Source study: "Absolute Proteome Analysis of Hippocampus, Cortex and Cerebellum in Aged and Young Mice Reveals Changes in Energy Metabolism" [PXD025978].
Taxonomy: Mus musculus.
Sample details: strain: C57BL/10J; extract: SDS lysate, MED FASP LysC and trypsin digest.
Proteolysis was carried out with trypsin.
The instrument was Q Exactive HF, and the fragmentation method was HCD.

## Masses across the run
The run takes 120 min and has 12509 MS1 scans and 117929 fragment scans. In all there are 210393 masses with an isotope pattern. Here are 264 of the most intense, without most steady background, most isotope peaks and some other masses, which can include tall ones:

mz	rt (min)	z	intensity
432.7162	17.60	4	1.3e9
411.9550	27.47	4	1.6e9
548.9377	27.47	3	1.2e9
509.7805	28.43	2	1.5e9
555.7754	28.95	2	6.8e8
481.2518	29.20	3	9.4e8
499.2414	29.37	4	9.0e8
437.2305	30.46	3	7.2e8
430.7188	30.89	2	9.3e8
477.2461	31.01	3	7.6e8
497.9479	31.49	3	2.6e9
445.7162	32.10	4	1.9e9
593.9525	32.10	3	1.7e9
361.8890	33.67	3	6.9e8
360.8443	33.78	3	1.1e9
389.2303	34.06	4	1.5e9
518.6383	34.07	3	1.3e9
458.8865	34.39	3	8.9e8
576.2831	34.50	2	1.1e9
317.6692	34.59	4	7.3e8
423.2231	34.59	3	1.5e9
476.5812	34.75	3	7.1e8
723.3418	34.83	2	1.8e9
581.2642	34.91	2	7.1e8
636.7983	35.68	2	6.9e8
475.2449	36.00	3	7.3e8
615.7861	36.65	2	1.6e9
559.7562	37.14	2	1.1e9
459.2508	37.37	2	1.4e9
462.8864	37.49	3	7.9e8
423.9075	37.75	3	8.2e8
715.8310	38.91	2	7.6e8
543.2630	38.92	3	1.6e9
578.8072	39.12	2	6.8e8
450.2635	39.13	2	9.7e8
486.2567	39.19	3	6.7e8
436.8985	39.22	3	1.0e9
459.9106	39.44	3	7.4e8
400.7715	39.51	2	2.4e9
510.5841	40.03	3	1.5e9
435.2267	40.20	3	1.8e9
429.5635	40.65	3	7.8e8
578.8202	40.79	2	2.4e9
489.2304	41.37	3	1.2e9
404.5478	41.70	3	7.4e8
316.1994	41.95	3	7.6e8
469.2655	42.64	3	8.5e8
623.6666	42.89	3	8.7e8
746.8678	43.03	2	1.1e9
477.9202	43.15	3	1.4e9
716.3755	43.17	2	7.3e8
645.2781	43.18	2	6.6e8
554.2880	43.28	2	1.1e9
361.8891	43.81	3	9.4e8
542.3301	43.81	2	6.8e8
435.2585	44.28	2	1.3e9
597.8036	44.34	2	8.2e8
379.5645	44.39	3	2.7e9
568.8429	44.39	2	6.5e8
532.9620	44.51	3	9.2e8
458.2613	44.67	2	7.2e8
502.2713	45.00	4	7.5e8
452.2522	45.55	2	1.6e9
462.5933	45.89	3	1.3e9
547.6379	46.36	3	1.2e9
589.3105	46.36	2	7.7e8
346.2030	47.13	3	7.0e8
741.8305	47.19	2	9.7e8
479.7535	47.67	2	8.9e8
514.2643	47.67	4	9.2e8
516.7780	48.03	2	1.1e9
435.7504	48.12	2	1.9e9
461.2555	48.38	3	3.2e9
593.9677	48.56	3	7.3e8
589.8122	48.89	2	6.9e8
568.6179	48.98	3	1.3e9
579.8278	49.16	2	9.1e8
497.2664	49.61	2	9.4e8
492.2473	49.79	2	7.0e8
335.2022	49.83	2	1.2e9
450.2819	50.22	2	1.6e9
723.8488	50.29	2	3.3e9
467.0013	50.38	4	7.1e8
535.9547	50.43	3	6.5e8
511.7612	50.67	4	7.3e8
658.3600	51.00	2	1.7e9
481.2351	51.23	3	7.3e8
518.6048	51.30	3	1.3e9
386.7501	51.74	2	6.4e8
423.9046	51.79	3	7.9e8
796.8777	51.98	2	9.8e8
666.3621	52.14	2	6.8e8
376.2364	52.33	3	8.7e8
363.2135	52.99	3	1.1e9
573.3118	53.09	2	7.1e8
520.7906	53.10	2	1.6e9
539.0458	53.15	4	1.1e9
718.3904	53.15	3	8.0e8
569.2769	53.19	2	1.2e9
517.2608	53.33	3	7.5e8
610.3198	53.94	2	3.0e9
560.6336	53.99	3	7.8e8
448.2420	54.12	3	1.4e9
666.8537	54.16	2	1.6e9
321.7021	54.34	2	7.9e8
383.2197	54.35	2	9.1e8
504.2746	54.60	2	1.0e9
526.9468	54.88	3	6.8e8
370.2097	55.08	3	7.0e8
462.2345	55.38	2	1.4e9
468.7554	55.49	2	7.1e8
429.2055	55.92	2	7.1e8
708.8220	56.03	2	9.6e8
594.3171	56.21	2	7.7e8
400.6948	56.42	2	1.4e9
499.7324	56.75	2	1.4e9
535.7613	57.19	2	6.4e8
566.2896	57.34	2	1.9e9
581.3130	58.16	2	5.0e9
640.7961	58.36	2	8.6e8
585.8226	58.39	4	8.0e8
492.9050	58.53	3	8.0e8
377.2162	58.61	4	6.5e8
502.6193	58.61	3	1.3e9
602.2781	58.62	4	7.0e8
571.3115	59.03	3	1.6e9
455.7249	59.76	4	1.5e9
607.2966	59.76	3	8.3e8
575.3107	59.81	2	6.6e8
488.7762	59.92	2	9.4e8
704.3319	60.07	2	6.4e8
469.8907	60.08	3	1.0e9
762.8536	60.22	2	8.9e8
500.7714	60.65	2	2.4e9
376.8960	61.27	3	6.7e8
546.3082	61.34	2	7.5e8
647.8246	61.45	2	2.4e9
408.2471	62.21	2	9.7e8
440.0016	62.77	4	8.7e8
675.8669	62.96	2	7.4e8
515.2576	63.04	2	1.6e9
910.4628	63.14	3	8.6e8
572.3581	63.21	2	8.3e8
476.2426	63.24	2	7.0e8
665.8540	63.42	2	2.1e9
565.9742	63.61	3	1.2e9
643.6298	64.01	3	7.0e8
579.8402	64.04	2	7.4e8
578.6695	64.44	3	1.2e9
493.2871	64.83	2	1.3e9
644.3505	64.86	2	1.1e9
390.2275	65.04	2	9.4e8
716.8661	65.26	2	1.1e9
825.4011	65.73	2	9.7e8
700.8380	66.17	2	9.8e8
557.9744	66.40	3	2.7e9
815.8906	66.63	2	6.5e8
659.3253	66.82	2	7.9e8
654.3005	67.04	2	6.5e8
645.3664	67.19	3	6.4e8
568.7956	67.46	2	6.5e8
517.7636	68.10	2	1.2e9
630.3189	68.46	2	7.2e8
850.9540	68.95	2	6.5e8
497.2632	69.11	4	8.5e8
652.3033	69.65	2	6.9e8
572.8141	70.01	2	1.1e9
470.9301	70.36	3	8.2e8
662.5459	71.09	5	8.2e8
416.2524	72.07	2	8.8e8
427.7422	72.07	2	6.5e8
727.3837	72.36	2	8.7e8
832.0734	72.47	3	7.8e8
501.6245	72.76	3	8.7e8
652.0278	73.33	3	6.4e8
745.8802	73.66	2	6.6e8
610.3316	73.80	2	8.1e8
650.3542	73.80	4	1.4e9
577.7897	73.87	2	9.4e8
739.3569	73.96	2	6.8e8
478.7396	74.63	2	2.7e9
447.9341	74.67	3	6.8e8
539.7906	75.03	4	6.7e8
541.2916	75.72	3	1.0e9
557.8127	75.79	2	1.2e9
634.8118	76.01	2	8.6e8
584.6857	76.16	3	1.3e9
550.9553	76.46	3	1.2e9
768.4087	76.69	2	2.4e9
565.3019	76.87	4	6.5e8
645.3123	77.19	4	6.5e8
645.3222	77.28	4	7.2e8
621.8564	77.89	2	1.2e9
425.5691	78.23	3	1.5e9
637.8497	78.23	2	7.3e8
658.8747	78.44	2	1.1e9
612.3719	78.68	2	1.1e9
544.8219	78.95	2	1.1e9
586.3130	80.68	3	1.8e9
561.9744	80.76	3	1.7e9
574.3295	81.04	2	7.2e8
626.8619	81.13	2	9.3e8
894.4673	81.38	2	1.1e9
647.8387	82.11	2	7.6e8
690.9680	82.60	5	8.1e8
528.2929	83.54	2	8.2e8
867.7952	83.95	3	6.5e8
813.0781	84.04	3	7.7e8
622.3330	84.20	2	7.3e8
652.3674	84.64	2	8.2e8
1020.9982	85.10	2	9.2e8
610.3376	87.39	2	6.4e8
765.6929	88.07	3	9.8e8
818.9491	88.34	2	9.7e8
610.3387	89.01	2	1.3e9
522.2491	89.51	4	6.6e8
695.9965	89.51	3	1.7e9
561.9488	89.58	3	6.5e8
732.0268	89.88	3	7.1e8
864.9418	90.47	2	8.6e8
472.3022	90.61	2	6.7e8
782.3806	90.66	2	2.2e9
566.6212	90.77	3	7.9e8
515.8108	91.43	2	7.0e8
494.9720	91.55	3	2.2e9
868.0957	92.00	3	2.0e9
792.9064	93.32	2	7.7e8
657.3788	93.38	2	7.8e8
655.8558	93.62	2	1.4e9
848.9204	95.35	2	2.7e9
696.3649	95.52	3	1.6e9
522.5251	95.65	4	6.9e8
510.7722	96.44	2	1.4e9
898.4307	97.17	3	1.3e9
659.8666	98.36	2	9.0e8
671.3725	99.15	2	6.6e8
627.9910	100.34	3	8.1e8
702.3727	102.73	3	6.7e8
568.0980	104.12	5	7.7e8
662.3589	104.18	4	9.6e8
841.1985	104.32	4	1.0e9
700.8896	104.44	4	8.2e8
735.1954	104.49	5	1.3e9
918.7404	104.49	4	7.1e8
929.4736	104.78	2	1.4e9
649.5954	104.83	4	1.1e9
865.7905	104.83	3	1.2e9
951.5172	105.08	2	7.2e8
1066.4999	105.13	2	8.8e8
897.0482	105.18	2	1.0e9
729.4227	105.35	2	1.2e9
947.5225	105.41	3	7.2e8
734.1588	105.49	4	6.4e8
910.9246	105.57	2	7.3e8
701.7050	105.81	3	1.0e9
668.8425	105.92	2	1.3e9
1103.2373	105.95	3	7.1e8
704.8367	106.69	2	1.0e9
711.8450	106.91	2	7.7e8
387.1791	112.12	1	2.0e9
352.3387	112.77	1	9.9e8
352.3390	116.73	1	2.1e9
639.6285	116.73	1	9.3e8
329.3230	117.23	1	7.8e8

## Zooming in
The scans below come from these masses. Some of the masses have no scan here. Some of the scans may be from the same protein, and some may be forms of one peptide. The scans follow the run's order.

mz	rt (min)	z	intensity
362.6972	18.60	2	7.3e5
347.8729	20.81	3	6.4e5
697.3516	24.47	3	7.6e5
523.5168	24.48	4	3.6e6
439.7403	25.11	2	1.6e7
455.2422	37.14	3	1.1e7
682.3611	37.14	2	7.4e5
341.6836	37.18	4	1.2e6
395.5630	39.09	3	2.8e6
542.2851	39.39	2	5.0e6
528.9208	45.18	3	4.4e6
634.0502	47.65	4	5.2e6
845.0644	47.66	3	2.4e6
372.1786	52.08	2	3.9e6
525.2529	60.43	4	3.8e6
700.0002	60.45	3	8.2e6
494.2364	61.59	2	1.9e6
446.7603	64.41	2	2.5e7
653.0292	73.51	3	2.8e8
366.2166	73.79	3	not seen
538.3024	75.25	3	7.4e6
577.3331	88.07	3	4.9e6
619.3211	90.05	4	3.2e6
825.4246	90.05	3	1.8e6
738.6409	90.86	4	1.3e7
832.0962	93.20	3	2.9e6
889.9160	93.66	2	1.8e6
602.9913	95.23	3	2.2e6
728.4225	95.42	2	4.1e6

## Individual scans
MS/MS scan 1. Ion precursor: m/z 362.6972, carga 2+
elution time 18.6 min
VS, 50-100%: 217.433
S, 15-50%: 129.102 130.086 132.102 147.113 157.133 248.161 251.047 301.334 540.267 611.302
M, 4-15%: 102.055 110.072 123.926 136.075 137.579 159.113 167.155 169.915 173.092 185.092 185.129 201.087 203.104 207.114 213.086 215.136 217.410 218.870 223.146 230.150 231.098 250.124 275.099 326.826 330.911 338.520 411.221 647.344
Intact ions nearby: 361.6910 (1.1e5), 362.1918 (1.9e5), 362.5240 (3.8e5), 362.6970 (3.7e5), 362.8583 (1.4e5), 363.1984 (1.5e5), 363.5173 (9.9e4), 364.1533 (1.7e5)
What each peak is: nothing assigned
Call: no reliable match

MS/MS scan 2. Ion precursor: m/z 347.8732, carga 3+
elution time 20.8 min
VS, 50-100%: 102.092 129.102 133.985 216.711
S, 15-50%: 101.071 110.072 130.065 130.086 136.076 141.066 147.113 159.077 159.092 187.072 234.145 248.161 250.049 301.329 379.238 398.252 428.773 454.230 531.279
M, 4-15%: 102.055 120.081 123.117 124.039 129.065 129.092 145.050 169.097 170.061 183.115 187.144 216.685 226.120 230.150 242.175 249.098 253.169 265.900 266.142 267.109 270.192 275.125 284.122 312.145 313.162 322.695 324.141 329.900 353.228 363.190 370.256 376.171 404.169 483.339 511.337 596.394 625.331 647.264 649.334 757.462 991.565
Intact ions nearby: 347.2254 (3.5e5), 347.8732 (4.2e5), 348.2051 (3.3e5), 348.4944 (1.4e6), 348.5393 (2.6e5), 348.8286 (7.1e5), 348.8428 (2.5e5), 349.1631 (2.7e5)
What each peak is:
m/z 101.071: immonium Q
m/z 129.102: y1-H2O
m/z 130.086: y1-NH3
m/z 147.113: y1
m/z 230.150: y2-H2O
m/z 248.161: y2
m/z 253.169: b2-NH3
m/z 266.142: y5++
m/z 270.192: b2
m/z 363.190: y3
m/z 370.256: a3
m/z 398.252: b3
m/z 483.339: a4
m/z 511.337: b4
m/z 531.279: y5
Call: IRQLPADTK
Posterior probability: 0.99
Protein: Glutamate receptor ionotropic, kainate 2 (Grik2, P39087)

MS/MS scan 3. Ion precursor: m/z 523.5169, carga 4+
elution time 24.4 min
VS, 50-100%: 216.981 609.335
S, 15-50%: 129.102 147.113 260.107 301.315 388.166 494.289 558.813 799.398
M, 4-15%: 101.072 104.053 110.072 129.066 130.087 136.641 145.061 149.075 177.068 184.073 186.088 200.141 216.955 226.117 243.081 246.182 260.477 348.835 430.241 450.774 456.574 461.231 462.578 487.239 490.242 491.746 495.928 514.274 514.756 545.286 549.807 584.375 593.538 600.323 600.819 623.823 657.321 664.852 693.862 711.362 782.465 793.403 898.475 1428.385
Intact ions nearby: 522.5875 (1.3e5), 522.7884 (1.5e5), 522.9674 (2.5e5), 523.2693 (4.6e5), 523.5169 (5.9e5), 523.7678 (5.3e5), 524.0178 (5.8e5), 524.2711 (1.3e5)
What each peak is:
m/z 101.072: immonium Q
m/z 104.053: immonium M
m/z 129.102: y1-H2O
m/z 130.087: y1-NH3
m/z 147.113: y1
m/z 243.081: b2-NH3
m/z 260.107: b2
m/z 388.166: b3
m/z 450.774: y8++
m/z 487.239: b4
m/z 494.289: y9++
m/z 549.807: y10-H2O++
m/z 558.813: y10++
m/z 600.819: y11-NH3++
m/z 609.335: y11++
m/z 664.852: y12-NH3++
m/z 793.403: y16-H2O++
Call: MQQVGGSGQTESSLPGRSRK with an M+1 precursor
Posterior probability: 0.90
Protein: C-Jun-amino-terminal kinase-interacting protein 3 (Mapk8ip3, Q9ESN9)

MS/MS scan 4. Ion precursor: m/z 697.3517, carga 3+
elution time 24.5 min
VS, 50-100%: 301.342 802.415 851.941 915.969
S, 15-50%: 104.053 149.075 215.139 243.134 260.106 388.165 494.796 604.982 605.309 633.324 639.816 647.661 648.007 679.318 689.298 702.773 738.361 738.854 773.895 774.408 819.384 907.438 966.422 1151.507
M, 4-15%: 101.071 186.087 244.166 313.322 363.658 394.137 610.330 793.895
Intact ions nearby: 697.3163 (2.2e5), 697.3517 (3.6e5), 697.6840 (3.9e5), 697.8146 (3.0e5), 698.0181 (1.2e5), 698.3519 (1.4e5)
What each peak is:
m/z 101.071: immonium Q
m/z 104.053: immonium M
m/z 186.087: internal-GQ
m/z 260.106: b2
m/z 388.165: b3
m/z 773.895: y15++
m/z 793.895: y16-NH3++
m/z 802.415: y16++
m/z 851.941: y17++
m/z 915.969: y18++
Call: MQQVGGSGQTESSLPGRSRK
Posterior probability: 0.60
Protein: C-Jun-amino-terminal kinase-interacting protein 3 (Mapk8ip3, Q9ESN9), if the peptide is right

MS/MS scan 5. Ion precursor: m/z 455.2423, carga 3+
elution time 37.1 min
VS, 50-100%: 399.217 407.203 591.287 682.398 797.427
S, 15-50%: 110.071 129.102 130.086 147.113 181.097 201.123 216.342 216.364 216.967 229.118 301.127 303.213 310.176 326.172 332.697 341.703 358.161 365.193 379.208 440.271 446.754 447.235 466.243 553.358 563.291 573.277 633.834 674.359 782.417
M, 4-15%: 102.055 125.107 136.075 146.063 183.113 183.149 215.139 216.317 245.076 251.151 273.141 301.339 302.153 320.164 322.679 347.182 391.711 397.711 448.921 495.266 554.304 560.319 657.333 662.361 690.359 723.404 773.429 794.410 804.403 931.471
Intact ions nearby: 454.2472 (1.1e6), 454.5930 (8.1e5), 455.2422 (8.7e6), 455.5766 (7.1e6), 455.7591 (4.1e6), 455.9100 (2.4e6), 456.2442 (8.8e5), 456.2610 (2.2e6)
What each peak is:
m/z 110.071: immonium H
m/z 129.102: y1-H2O
m/z 130.086: y1-NH3
m/z 136.075: immonium Y
m/z 147.113: y1
m/z 310.176: y2
m/z 365.193: internal-NIH
m/z 379.208: a3
m/z 407.203: b3
m/z 447.235: y3
m/z 560.319: y4
m/z 563.291: a5
m/z 573.277: b5-H2O
m/z 591.287: b5
m/z 657.333: y5-NH3
m/z 662.361: a6
m/z 674.359: y5
m/z 690.359: b6
m/z 773.429: y6
m/z 804.403: b7
Call: RSYPSVNIHYK
Posterior probability: 0.99
Protein: C-Jun-amino-terminal kinase-interacting protein 3 (Mapk8ip3, Q9ESN9)

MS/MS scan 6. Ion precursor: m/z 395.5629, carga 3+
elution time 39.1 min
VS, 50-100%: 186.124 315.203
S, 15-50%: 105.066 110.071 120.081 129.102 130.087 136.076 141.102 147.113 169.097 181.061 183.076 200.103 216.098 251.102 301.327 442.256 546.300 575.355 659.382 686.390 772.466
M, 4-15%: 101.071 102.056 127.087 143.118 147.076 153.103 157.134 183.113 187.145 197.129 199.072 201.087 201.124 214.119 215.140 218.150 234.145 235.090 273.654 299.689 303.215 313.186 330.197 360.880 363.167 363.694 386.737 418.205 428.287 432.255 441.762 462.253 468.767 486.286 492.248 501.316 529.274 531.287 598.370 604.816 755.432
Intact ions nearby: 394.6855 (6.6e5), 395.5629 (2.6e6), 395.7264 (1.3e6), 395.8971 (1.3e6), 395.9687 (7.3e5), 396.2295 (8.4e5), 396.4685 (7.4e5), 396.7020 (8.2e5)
What each peak is:
m/z 101.071: immonium Q
m/z 102.056: immonium E
m/z 129.102: y1-H2O
m/z 130.087: y1-NH3
m/z 147.113: y1
m/z 186.124: a2
m/z 214.119: b2
m/z 273.654: y4++
m/z 303.215: y2
m/z 313.186: internal-AQL
m/z 330.197: y5++
m/z 386.737: y6++
m/z 432.255: y3
m/z 441.762: y7-H2O++
m/z 442.256: y7-NH3++
m/z 486.286: y8++
m/z 529.274: y4-NH3
m/z 546.300: y4
m/z 659.382: y5
m/z 755.432: y6-NH3
m/z 772.466: y6
Call: NVAQLINERK
Posterior probability: 0.99
Protein: Rho guanine nucleotide exchange factor 4 (Arhgef4, Q7TNR9)
Looks chimeric with: SQFLPAK, 2+, precursor 395.73. Ions: b2 216.098, y2 218.150, y3 315.203, b3 363.167, y4 428.287, y5 575.355

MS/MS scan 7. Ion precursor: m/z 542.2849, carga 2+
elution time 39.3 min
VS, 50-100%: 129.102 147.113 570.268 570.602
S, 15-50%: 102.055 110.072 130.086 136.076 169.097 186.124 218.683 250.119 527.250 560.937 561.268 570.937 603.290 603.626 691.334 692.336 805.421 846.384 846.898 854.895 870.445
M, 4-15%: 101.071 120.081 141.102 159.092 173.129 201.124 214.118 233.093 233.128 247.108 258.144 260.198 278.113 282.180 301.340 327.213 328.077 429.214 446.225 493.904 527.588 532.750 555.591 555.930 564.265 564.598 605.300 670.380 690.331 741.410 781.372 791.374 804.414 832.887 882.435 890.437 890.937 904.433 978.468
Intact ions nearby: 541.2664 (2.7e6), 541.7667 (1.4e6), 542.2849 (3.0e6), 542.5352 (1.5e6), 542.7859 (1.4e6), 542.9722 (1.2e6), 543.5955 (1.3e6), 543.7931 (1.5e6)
What each peak is:
m/z 102.055: immonium E
m/z 110.072: immonium H
m/z 129.102: y1-H2O
m/z 130.086: y1-NH3
m/z 147.113: y1
m/z 186.124: a2
m/z 214.118: b2
m/z 670.380: y6
m/z 741.410: y7
m/z 870.445: y8
Call: NVEAALHAMK
Posterior probability: 0.90
Protein: Rho guanine nucleotide exchange factor 4 (Arhgef4, Q7TNR9)

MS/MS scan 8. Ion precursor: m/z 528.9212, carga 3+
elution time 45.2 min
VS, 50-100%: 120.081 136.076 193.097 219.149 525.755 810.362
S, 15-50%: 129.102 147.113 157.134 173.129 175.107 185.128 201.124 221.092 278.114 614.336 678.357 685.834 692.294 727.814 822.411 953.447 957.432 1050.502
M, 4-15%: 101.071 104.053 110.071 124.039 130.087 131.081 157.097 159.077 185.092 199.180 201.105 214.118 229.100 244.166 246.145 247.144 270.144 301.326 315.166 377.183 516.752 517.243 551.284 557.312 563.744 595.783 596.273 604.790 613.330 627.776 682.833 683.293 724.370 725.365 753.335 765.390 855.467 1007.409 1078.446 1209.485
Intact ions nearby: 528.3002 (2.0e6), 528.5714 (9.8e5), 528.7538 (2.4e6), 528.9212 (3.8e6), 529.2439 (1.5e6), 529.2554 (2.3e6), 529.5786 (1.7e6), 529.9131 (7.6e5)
What each peak is:
m/z 104.053: immonium M
m/z 129.102: y1-H2O
m/z 130.087: y1-NH3
m/z 136.076: immonium Y
m/z 147.113: y1
m/z 193.097: a2
m/z 214.118: internal-GVG
m/z 221.092: b2
m/z 278.114: b3
m/z 315.166: internal-GVGT
m/z 377.183: b4
m/z 516.752: y9-H2O++
m/z 517.243: b6-H2O
m/z 525.755: y9++
m/z 595.783: y11-H2O++
m/z 596.273: y11-NH3++
m/z 604.790: y11++
m/z 678.357: y5
m/z 682.833: y13++
m/z 765.390: y6
m/z 822.411: y7
m/z 953.447: y8
m/z 1050.502: y9
Call: GYGVGTPMGSPYRDK
Posterior probability: 0.99
Protein: Glutamate receptor ionotropic, kainate 2 (Grik2, P39087)

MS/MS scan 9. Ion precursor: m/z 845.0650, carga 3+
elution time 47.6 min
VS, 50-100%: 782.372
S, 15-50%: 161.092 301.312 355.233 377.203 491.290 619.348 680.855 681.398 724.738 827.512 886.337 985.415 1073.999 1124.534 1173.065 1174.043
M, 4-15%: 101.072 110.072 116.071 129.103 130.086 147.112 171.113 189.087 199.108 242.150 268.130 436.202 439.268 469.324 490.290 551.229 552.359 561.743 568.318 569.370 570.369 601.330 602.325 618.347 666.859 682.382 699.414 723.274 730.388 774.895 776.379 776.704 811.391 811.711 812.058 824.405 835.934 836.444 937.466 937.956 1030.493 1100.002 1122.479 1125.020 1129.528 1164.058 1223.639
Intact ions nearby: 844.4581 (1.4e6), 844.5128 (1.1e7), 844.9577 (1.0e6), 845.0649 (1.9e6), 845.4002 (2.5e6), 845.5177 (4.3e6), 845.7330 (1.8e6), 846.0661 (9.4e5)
What each peak is:
m/z 110.072: immonium H
m/z 129.103: y1-H2O
m/z 130.086: y1-NH3
m/z 147.112: y1
m/z 161.092: a2
m/z 189.087: b2
m/z 268.130: b3-H2O
m/z 436.202: y4
m/z 551.229: y5
m/z 561.743: y10++
m/z 723.274: y7
m/z 774.895: b16++
m/z 782.372: y23+++
m/z 886.337: y8
m/z 937.466: y18++
m/z 985.415: y9
m/z 1030.493: y20++
m/z 1073.999: y21++
m/z 1122.479: y10
m/z 1124.534: y22++
m/z 1164.058: y23-H2O++
m/z 1173.065: y23++
Call: TSPTSGEGTRPGGIIHVYGDDSSDK
Posterior probability: 0.99
Protein: C-Jun-amino-terminal kinase-interacting protein 3 (Mapk8ip3, Q9ESN9)

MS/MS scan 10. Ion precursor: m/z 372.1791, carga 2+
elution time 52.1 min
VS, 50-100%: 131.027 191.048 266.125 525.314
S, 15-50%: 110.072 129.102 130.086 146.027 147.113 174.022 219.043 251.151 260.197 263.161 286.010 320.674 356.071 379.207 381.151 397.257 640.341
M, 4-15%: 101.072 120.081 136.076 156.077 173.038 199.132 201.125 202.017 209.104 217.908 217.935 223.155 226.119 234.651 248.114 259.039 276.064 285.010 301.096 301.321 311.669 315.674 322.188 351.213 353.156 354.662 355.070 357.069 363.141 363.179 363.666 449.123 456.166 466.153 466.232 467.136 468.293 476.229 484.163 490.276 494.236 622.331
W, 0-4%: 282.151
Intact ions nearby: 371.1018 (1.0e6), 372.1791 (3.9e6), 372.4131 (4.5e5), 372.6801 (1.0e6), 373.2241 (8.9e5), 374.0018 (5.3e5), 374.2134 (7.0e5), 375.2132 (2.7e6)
What each peak is:
m/z 110.072: immonium H
m/z 129.102: y1-H2O
m/z 130.086: y1-NH3
m/z 147.113: y1
m/z 191.048: a2
m/z 209.104: internal-AH
m/z 219.043: b2
m/z 223.155: internal-HI-CO
m/z 234.651: y4++
m/z 251.151: internal-HI
m/z 260.197: y2
m/z 263.161: y5++
m/z 266.125: internal-GAH
m/z 276.064: b3
m/z 311.669: y6-H2O++
m/z 320.674: y6++
m/z 322.188: internal-AHI
m/z 363.666: prec-NH3++
m/z 379.207: internal-GAHI
m/z 381.151: internal-DGAH
m/z 397.257: y3
m/z 456.166: a5
m/z 466.153: b5-H2O
m/z 468.293: y4
m/z 484.163: b5
m/z 525.314: y5
m/z 622.331: y6-H2O
m/z 640.341: y6
Call: CDGAHIK
Posterior probability: 0.99
Protein: CDGSH iron-sulfur domain-containing protein 1 (Cisd1, Q91WS0)

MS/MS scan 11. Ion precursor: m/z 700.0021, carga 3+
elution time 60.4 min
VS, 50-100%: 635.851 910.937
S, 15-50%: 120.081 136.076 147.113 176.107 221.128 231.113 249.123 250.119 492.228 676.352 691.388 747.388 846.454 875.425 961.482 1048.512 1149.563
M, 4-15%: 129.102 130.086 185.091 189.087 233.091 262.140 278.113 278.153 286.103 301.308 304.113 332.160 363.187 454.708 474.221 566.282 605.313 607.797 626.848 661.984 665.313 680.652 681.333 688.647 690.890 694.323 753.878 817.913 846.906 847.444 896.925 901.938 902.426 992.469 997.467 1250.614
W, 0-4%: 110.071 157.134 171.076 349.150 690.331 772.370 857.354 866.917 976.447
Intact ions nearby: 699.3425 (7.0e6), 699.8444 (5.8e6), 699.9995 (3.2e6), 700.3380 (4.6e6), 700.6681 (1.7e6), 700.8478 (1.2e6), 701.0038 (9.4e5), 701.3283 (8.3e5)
What each peak is:
m/z 129.102: y1-H2O
m/z 130.086: y1-NH3
m/z 136.076: immonium Y
m/z 147.113: y1
m/z 250.119: a2
m/z 278.113: b2
m/z 278.153: y2
m/z 349.150: b3
m/z 454.708: y7++
m/z 661.984: y16+++
m/z 694.323: prec-NH3+++
m/z 753.878: y12++
m/z 817.913: y13++
m/z 866.917: y14-NH3++
m/z 875.425: y14++
m/z 901.938: y15-H2O++
m/z 910.937: b15++
m/z 976.447: b16++
m/z 992.469: y16++
Call: NYADQISRLEERESEMK
Posterior probability: 0.99
Protein: C-Jun-amino-terminal kinase-interacting protein 3 (Mapk8ip3, Q9ESN9)
Looks chimeric with: FTTSDVAAIETDK, 2+, precursor 699.34. Ions: b2 249.123, y2 262.140, y3 363.187, y4 492.228, y5 605.313, y6 676.352, y7 747.388, y8 846.454, y9 961.482, y10 1048.512, y11 1149.563, y12 1250.614

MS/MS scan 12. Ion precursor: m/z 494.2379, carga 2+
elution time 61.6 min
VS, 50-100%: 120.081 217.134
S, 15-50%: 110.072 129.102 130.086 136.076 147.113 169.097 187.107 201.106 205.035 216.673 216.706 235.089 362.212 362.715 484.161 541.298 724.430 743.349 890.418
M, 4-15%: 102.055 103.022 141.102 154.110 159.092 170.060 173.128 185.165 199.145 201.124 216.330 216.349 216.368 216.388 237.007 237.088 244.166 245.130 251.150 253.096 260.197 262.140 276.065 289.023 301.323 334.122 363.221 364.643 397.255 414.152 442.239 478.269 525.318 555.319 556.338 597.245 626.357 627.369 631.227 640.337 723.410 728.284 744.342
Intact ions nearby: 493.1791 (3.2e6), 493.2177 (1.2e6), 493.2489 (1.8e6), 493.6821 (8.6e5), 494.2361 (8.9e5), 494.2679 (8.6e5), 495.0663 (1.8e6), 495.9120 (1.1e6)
Relative to scan 10, the neutral mass is about 244.12 Da heavier. Recurring here: that scan's y1, y2, y3, y5 and y6. Moved by the same mass: scan 10's b5 to 728.284 (b7 here).
What each peak is:
m/z 110.072: immonium H
m/z 120.081: immonium F
m/z 129.102: y1-H2O
m/z 130.086: y1-NH3
m/z 147.113: y1
m/z 217.134: a2
m/z 245.130: b2
m/z 260.197: y2
m/z 276.065: internal-CDG
m/z 364.643: b7++
m/z 397.255: y3
m/z 525.318: y5
m/z 640.337: y6
m/z 728.284: b7
m/z 743.349: y7
m/z 890.418: y8
Call: PFCDGAHIK
Posterior probability: 0.99
Protein: CDGSH iron-sulfur domain-containing protein 1 (Cisd1, Q91WS0)

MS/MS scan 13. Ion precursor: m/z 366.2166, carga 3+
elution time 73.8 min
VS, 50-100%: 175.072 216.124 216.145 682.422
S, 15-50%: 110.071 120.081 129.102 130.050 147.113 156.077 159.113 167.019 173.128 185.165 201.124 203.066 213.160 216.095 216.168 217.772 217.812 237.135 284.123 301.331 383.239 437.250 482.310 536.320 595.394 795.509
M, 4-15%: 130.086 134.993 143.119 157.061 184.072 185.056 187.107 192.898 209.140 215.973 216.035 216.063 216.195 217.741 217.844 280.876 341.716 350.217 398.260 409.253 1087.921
What each peak is:
m/z 110.071: immonium H
m/z 129.102: y1-H2O
m/z 130.086: y1-NH3
m/z 147.113: y1
m/z 175.072: a2
m/z 185.056: b2-H2O
m/z 203.066: b2
m/z 284.123: b3-H2O
m/z 341.716: y6++
m/z 350.217: internal-LVH
m/z 383.239: y3
m/z 398.260: y7++
m/z 437.250: internal-SLVH
m/z 482.310: y4
m/z 595.394: y5
m/z 682.422: y6
m/z 795.509: y7
Call: DSVLSLVHVK
Posterior probability: 0.99
Protein: C-Jun-amino-terminal kinase-interacting protein 3 (Mapk8ip3, Q9ESN9)

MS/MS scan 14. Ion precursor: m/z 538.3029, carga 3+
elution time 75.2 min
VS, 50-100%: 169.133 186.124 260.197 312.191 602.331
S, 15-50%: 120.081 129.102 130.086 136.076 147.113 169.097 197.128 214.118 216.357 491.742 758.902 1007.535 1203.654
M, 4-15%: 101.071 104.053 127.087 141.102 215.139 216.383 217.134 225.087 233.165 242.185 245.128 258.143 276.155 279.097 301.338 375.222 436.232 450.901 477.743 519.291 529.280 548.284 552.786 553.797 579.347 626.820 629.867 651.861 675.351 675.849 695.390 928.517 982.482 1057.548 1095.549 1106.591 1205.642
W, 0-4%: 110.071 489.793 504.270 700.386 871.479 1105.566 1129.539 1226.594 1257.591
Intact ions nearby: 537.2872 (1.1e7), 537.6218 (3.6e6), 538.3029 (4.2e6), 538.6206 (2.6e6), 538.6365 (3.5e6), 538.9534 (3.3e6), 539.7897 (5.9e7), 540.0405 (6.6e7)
What each peak is:
m/z 129.102: y1-H2O
m/z 130.086: y1-NH3
m/z 136.076: immonium Y
m/z 147.113: y1
m/z 186.124: a2
m/z 214.118: b2
m/z 258.143: y2-H2O
m/z 276.155: y2
m/z 375.222: y3
m/z 504.270: y8++
m/z 553.797: y9++
m/z 602.331: y10++
m/z 651.861: y11++
m/z 700.386: y12++
m/z 1007.535: y8
m/z 1106.591: y9
m/z 1203.654: y10
Call: NVPVPVYCRPLVEK
Posterior probability: 0.99
Protein: C-Jun-amino-terminal kinase-interacting protein 3 (Mapk8ip3, Q9ESN9)

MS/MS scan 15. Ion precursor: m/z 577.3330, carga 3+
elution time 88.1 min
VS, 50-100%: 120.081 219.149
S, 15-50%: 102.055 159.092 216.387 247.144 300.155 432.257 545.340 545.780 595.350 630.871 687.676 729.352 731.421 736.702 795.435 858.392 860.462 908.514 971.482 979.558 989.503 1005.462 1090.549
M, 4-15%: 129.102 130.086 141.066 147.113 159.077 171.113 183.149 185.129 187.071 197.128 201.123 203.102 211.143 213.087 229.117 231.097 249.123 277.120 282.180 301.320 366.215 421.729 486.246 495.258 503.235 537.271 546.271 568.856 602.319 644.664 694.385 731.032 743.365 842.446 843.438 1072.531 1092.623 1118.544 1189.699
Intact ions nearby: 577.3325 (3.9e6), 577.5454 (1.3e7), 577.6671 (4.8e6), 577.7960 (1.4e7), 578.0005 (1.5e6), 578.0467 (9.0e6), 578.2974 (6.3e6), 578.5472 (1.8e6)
What each peak is:
m/z 102.055: immonium E
m/z 129.102: y1-H2O
m/z 130.086: y1-NH3
m/z 147.113: y1
m/z 159.077: a2
m/z 187.071: b2
m/z 300.155: b3
m/z 432.257: y3
m/z 595.350: y10++
m/z 630.871: y11++
m/z 694.385: y5
m/z 795.435: y6
m/z 908.514: y7
m/z 979.558: y8
m/z 1092.623: y9
m/z 1189.699: y10
Call: ADLAVAPLAITYVREK
Posterior probability: 0.99
Protein: Glutamate receptor ionotropic, kainate 2 (Grik2, P39087)
Looks chimeric with: VFEIRNTEDLTEEWLREK, 4+, precursor 577.55. Ions: b2 247.144, y4 545.340, y5 731.421, b7 860.462, b8 989.503, y8 1090.549

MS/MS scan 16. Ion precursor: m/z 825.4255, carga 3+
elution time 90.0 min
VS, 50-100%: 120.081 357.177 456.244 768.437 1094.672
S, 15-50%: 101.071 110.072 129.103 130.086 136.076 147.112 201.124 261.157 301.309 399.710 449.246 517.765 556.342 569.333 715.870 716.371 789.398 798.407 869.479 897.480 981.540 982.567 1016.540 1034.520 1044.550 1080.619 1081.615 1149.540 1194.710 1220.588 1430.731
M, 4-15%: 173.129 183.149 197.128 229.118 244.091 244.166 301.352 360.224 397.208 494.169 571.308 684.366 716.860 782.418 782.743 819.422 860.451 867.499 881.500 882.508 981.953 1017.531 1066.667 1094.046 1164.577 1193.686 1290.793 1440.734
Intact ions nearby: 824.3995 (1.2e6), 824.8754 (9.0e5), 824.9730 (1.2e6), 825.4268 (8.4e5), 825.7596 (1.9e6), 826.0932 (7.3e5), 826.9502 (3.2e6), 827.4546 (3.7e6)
What each peak is:
m/z 101.071: immonium Q
m/z 120.081: immonium F
m/z 129.103: y1-H2O
m/z 130.086: y1-NH3
m/z 147.112: y1
m/z 244.091: internal-ADG
m/z 261.157: y3
m/z 397.208: internal-PLAD
m/z 399.710: b7++
m/z 449.246: b8++
m/z 517.765: y10++
m/z 571.308: b10++
m/z 684.366: b6
m/z 715.870: y14++
m/z 716.371: y14++ 13C
m/z 789.398: y15++
m/z 798.407: b7
m/z 819.422: prec-H2O+++
m/z 869.479: a8
m/z 897.480: b8
m/z 1034.520: y10
m/z 1044.550: b9
m/z 1149.540: y11
m/z 1164.577: b22++
m/z 1220.588: y12
m/z 1430.731: y14
m/z 1440.734: b13
Call: ERPTSLNVFPLADGMVRAQMGGK
Posterior probability: 0.90
Protein: C-Jun-amino-terminal kinase-interacting protein 3 (Mapk8ip3, Q9ESN9)
Looks chimeric with: DIQVIVNVPPTVQAR, 2+, precursor 824.97. Ions: b2 229.118, b3 357.177, b4 456.244, b5 569.333, y7 768.437, y8 867.499, y9 981.540, y10 1080.619

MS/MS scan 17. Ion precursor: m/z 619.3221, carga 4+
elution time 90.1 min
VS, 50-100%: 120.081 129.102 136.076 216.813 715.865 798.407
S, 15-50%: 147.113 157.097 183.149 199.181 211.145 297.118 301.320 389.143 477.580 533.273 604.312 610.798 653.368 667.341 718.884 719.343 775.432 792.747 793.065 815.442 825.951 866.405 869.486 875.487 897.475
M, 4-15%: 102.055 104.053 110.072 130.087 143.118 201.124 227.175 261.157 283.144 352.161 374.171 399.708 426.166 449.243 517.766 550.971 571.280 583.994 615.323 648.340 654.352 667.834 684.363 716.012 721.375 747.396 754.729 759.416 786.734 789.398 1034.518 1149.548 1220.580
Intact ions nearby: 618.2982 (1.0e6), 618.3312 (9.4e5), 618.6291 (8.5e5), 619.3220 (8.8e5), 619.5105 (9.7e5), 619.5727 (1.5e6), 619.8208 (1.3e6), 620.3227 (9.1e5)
The same neutral mass as scan 16, in a different charge state and at about the same time. The peaks in common include scan 16's y1, y3, y10, y10++, y11, y12, y14++ and y15++.
What each peak is:
m/z 102.055: a1
m/z 104.053: immonium M
m/z 120.081: immonium F
m/z 129.102: y1-H2O
m/z 130.087: y1-NH3
m/z 147.113: y1
m/z 261.157: y3
m/z 399.708: b7++
m/z 449.243: b8++
m/z 477.580: y14+++
m/z 517.766: y10++
m/z 571.280: b5
m/z 610.798: y12++
m/z 654.352: b12-H2O++
m/z 667.341: y13++
m/z 684.363: b6
m/z 715.865: y14++
m/z 747.396: y7
m/z 789.398: y15++
m/z 798.407: b7
m/z 869.486: a8
m/z 897.475: b8
m/z 1034.518: y10
m/z 1149.548: y11
m/z 1220.580: y12
Call: ERPTSLNVFPLADGMVRAQMGGK
Posterior probability: 0.99
Protein: C-Jun-amino-terminal kinase-interacting protein 3 (Mapk8ip3, Q9ESN9)

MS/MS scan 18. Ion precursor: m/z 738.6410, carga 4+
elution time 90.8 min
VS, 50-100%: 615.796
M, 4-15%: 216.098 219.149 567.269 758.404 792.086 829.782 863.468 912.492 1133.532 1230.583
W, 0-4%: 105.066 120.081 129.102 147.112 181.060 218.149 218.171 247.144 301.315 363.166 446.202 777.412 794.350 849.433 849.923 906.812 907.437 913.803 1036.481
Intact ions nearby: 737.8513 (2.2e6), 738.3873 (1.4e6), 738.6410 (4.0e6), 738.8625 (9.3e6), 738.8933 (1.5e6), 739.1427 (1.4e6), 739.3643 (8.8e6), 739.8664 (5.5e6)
What each peak is: nothing assigned
Call: not identified
Several fragments fit a peptide of similar m/z: VFPPEIVEQMGCK, 2+, precursor 738.86. Ions: y1 147.112, b2 247.144, y7 794.350, y8 907.437, y9 1036.481, y10 1133.532, y11 1230.583

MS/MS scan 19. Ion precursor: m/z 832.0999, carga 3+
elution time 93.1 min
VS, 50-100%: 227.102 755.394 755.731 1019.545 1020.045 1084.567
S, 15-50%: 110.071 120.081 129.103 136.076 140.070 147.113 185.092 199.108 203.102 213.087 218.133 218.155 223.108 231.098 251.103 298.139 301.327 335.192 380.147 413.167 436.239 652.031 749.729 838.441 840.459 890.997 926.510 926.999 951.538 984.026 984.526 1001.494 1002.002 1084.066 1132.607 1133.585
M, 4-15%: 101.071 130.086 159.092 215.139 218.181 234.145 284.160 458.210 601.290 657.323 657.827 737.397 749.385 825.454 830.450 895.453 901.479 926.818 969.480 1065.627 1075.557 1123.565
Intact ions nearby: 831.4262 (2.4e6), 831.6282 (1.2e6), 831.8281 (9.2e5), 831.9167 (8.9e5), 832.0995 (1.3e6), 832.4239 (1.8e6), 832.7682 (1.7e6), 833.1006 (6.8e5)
What each peak is:
m/z 129.103: y1-H2O
m/z 130.086: y1-NH3
m/z 147.113: y1
m/z 159.092: y3-H2O++
m/z 203.102: a2
m/z 213.087: b2-H2O
m/z 231.098: b2
m/z 234.145: y2
m/z 298.139: internal-PEA
m/z 335.192: y3
m/z 413.167: internal-PEAD
m/z 436.239: y4
m/z 737.397: y7
m/z 755.394: y21+++
m/z 755.731: y21+++ 13C
m/z 838.441: y8
m/z 840.459: y15++
m/z 890.997: y16++
m/z 926.510: y17++
m/z 951.538: y9
m/z 984.026: y18++
m/z 984.526: y18++ 13C
m/z 1019.545: y19++
m/z 1020.045: y19++ 13C
m/z 1075.557: y20-NH3++
m/z 1084.066: y20++
m/z 1084.567: y20++ 13C
m/z 1132.607: y21++
Call: ETPEADATSSRVWILTSTLTTSK
Posterior probability: 0.90
Protein: C-Jun-amino-terminal kinase-interacting protein 3 (Mapk8ip3, Q9ESN9)

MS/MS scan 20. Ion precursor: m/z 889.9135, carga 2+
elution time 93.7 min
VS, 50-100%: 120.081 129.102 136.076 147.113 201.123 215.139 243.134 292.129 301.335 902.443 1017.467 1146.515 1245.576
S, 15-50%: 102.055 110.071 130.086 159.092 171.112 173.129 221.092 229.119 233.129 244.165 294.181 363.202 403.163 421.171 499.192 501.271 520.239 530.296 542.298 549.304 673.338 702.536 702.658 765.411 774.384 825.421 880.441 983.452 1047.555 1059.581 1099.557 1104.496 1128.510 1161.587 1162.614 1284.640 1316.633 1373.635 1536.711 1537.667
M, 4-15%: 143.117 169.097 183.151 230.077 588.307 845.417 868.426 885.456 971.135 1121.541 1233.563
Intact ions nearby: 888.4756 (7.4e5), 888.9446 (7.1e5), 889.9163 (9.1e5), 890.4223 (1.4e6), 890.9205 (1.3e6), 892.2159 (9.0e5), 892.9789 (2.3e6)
What each peak is:
m/z 102.055: immonium E
m/z 120.081: immonium F
m/z 129.102: y1-H2O
m/z 130.086: y1-NH3
m/z 136.076: immonium Y
m/z 143.117: internal-AV-CO
m/z 147.113: y1
m/z 171.112: internal-AV
m/z 201.123: internal-VE-CO
m/z 215.139: a2
m/z 221.092: internal-YG
m/z 229.119: internal-VE
m/z 243.134: b2
m/z 292.129: internal-YGA
m/z 294.181: y2
m/z 421.171: internal-EYGA
m/z 542.298: y4
m/z 673.338: y5
m/z 774.384: y6
m/z 845.417: y7
m/z 902.443: y8
m/z 1017.467: y9
m/z 1128.510: y10-H2O
m/z 1146.515: y10
m/z 1245.576: y11
m/z 1316.633: y12
m/z 1373.635: y13
m/z 1536.711: y14
Call: IEYGAVEDGATMTFFK
Posterior probability: 0.90
Protein: Glutamate receptor ionotropic, kainate 2 (Grik2, P39087)

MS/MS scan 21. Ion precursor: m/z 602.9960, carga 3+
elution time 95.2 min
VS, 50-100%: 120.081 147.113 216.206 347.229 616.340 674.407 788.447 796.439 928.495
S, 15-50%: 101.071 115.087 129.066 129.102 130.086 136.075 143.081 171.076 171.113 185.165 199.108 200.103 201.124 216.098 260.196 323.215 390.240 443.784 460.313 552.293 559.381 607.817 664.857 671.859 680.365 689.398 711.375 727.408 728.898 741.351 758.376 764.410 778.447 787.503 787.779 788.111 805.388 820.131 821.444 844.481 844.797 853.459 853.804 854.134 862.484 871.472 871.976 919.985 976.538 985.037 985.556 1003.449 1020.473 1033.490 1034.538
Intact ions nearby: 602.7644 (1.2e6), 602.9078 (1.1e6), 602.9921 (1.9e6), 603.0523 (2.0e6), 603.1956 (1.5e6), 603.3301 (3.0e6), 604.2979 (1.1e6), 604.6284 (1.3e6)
What each peak is:
m/z 120.081: immonium F
m/z 129.102: y1-H2O
m/z 130.086: y1-NH3
m/z 147.113: y1
m/z 216.098: b2
m/z 260.196: y2
m/z 347.229: y3
m/z 460.313: y4
m/z 559.381: y5
m/z 674.407: y6
m/z 741.351: b7-NH3
m/z 758.376: b7
m/z 796.439: y14++
m/z 853.459: y15++
m/z 1003.449: b9-NH3
m/z 1020.473: b9
Call: TNGLRTDFDLDVISLK
Posterior probability: 0.90
Protein: Glutamate receptor ionotropic, kainate 2 (Grik2, P39087)

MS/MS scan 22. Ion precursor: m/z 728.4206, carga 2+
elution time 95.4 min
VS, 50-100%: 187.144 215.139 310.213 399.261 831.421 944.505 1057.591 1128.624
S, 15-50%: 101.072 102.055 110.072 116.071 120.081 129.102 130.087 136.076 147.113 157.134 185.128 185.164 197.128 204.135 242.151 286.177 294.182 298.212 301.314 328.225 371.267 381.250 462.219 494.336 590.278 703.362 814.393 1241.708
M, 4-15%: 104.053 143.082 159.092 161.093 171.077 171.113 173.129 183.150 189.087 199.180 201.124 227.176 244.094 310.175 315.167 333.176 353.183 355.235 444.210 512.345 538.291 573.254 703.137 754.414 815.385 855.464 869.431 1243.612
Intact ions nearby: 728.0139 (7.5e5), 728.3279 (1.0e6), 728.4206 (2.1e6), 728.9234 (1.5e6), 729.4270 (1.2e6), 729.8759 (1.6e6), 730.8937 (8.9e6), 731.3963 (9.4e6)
What each peak is:
m/z 101.072: immonium Q
m/z 102.055: immonium E
m/z 129.102: y1-H2O
m/z 130.087: y1-NH3
m/z 147.113: y1
m/z 157.134: internal-IA-CO
m/z 185.128: internal-IA
m/z 187.144: a2
m/z 197.128: b2-H2O
m/z 199.180: internal-IL-CO
m/z 204.135: y2
m/z 215.139: b2
m/z 227.176: internal-IL
m/z 242.151: internal-LQ
m/z 286.177: internal-TIA
m/z 298.212: internal-IAI
m/z 310.213: b3-H2O
m/z 315.167: y3-H2O
m/z 328.225: b3
m/z 333.176: y3
m/z 355.235: internal-ILQ
m/z 371.267: a4
m/z 381.250: b4-H2O
m/z 399.261: b4
m/z 444.210: y4-H2O
m/z 462.219: y4
m/z 494.336: b5-H2O
m/z 512.345: b5
m/z 573.254: y5-NH3
m/z 590.278: y5
m/z 703.362: y6
m/z 814.393: y7-NH3
m/z 831.421: y7
m/z 944.505: y8
m/z 1057.591: y9
m/z 1128.624: y10
m/z 1241.708: y11
Call: ITIAILQLQEEGK
Posterior probability: 0.90
Protein: Glutamate receptor ionotropic, kainate 2 (Grik2, P39087)

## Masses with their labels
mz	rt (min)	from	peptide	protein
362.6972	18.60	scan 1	unknown	-
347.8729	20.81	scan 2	IRQLPADTK	Grik2
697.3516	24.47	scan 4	MQQVGGSGQTESSLPGRSRK (uncertain)	Mapk8ip3, if the peptide is right
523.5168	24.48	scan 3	MQQVGGSGQTESSLPGRSRK with an M+1 precursor	Mapk8ip3
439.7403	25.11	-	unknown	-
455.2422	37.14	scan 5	RSYPSVNIHYK	Mapk8ip3
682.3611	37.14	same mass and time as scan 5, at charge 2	RSYPSVNIHYK	Mapk8ip3
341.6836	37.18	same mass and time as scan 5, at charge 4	RSYPSVNIHYK	Mapk8ip3
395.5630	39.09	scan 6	NVAQLINERK	Arhgef4
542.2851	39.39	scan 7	NVEAALHAMK	Arhgef4
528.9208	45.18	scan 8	GYGVGTPMGSPYRDK	Grik2
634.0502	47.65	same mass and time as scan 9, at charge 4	TSPTSGEGTRPGGIIHVYGDDSSDK	Mapk8ip3
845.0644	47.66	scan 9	TSPTSGEGTRPGGIIHVYGDDSSDK	Mapk8ip3
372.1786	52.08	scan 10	CDGAHIK	Cisd1
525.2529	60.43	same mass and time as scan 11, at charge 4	NYADQISRLEERESEMK	Mapk8ip3
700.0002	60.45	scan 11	NYADQISRLEERESEMK	Mapk8ip3
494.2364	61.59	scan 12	PFCDGAHIK	Cisd1
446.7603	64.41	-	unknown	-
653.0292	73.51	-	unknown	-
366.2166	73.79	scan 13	DSVLSLVHVK	Mapk8ip3
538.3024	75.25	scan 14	NVPVPVYCRPLVEK	Mapk8ip3
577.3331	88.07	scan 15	ADLAVAPLAITYVREK	Grik2
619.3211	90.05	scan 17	ERPTSLNVFPLADGMVRAQMGGK	Mapk8ip3
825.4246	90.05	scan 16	ERPTSLNVFPLADGMVRAQMGGK	Mapk8ip3
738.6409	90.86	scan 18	unknown	-
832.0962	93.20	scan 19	ETPEADATSSRVWILTSTLTTSK	Mapk8ip3
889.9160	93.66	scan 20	IEYGAVEDGATMTFFK	Grik2
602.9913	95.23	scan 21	TNGLRTDFDLDVISLK	Grik2
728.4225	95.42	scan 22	ITIAILQLQEEGK	Grik2

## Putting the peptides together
- Scans 2, 8, 15, 20, 21 and 22: 6 peptides of Glutamate receptor ionotropic, kainate 2 (Grik2, P39087). These scans cover residues 201-209, 380-395, 510-525, 680-695 and 763-790 of its 908 residues.
- Scans 3, 5, 9, 11, 13, 14, 16, 17 and 19: 8 peptides of C-Jun-amino-terminal kinase-interacting protein 3 (Mapk8ip3, Q9ESN9). These scans cover residues 142-158, 184-226, 592-602, 689-702, 763-785, 1001-1010 and 1191-1215 of its 1337 residues. Scan 4 may belong here too.
- Scans 6 and 7: 2 peptides of Rho guanine nucleotide exchange factor 4 (Arhgef4, Q7TNR9). These scans cover residues 244-263 of its 484 residues.
- Scans 10 and 12: 2 peptides of CDGSH iron-sulfur domain-containing protein 1 (Cisd1, Q91WS0). These scans cover residues 81-89 of its 108 residues.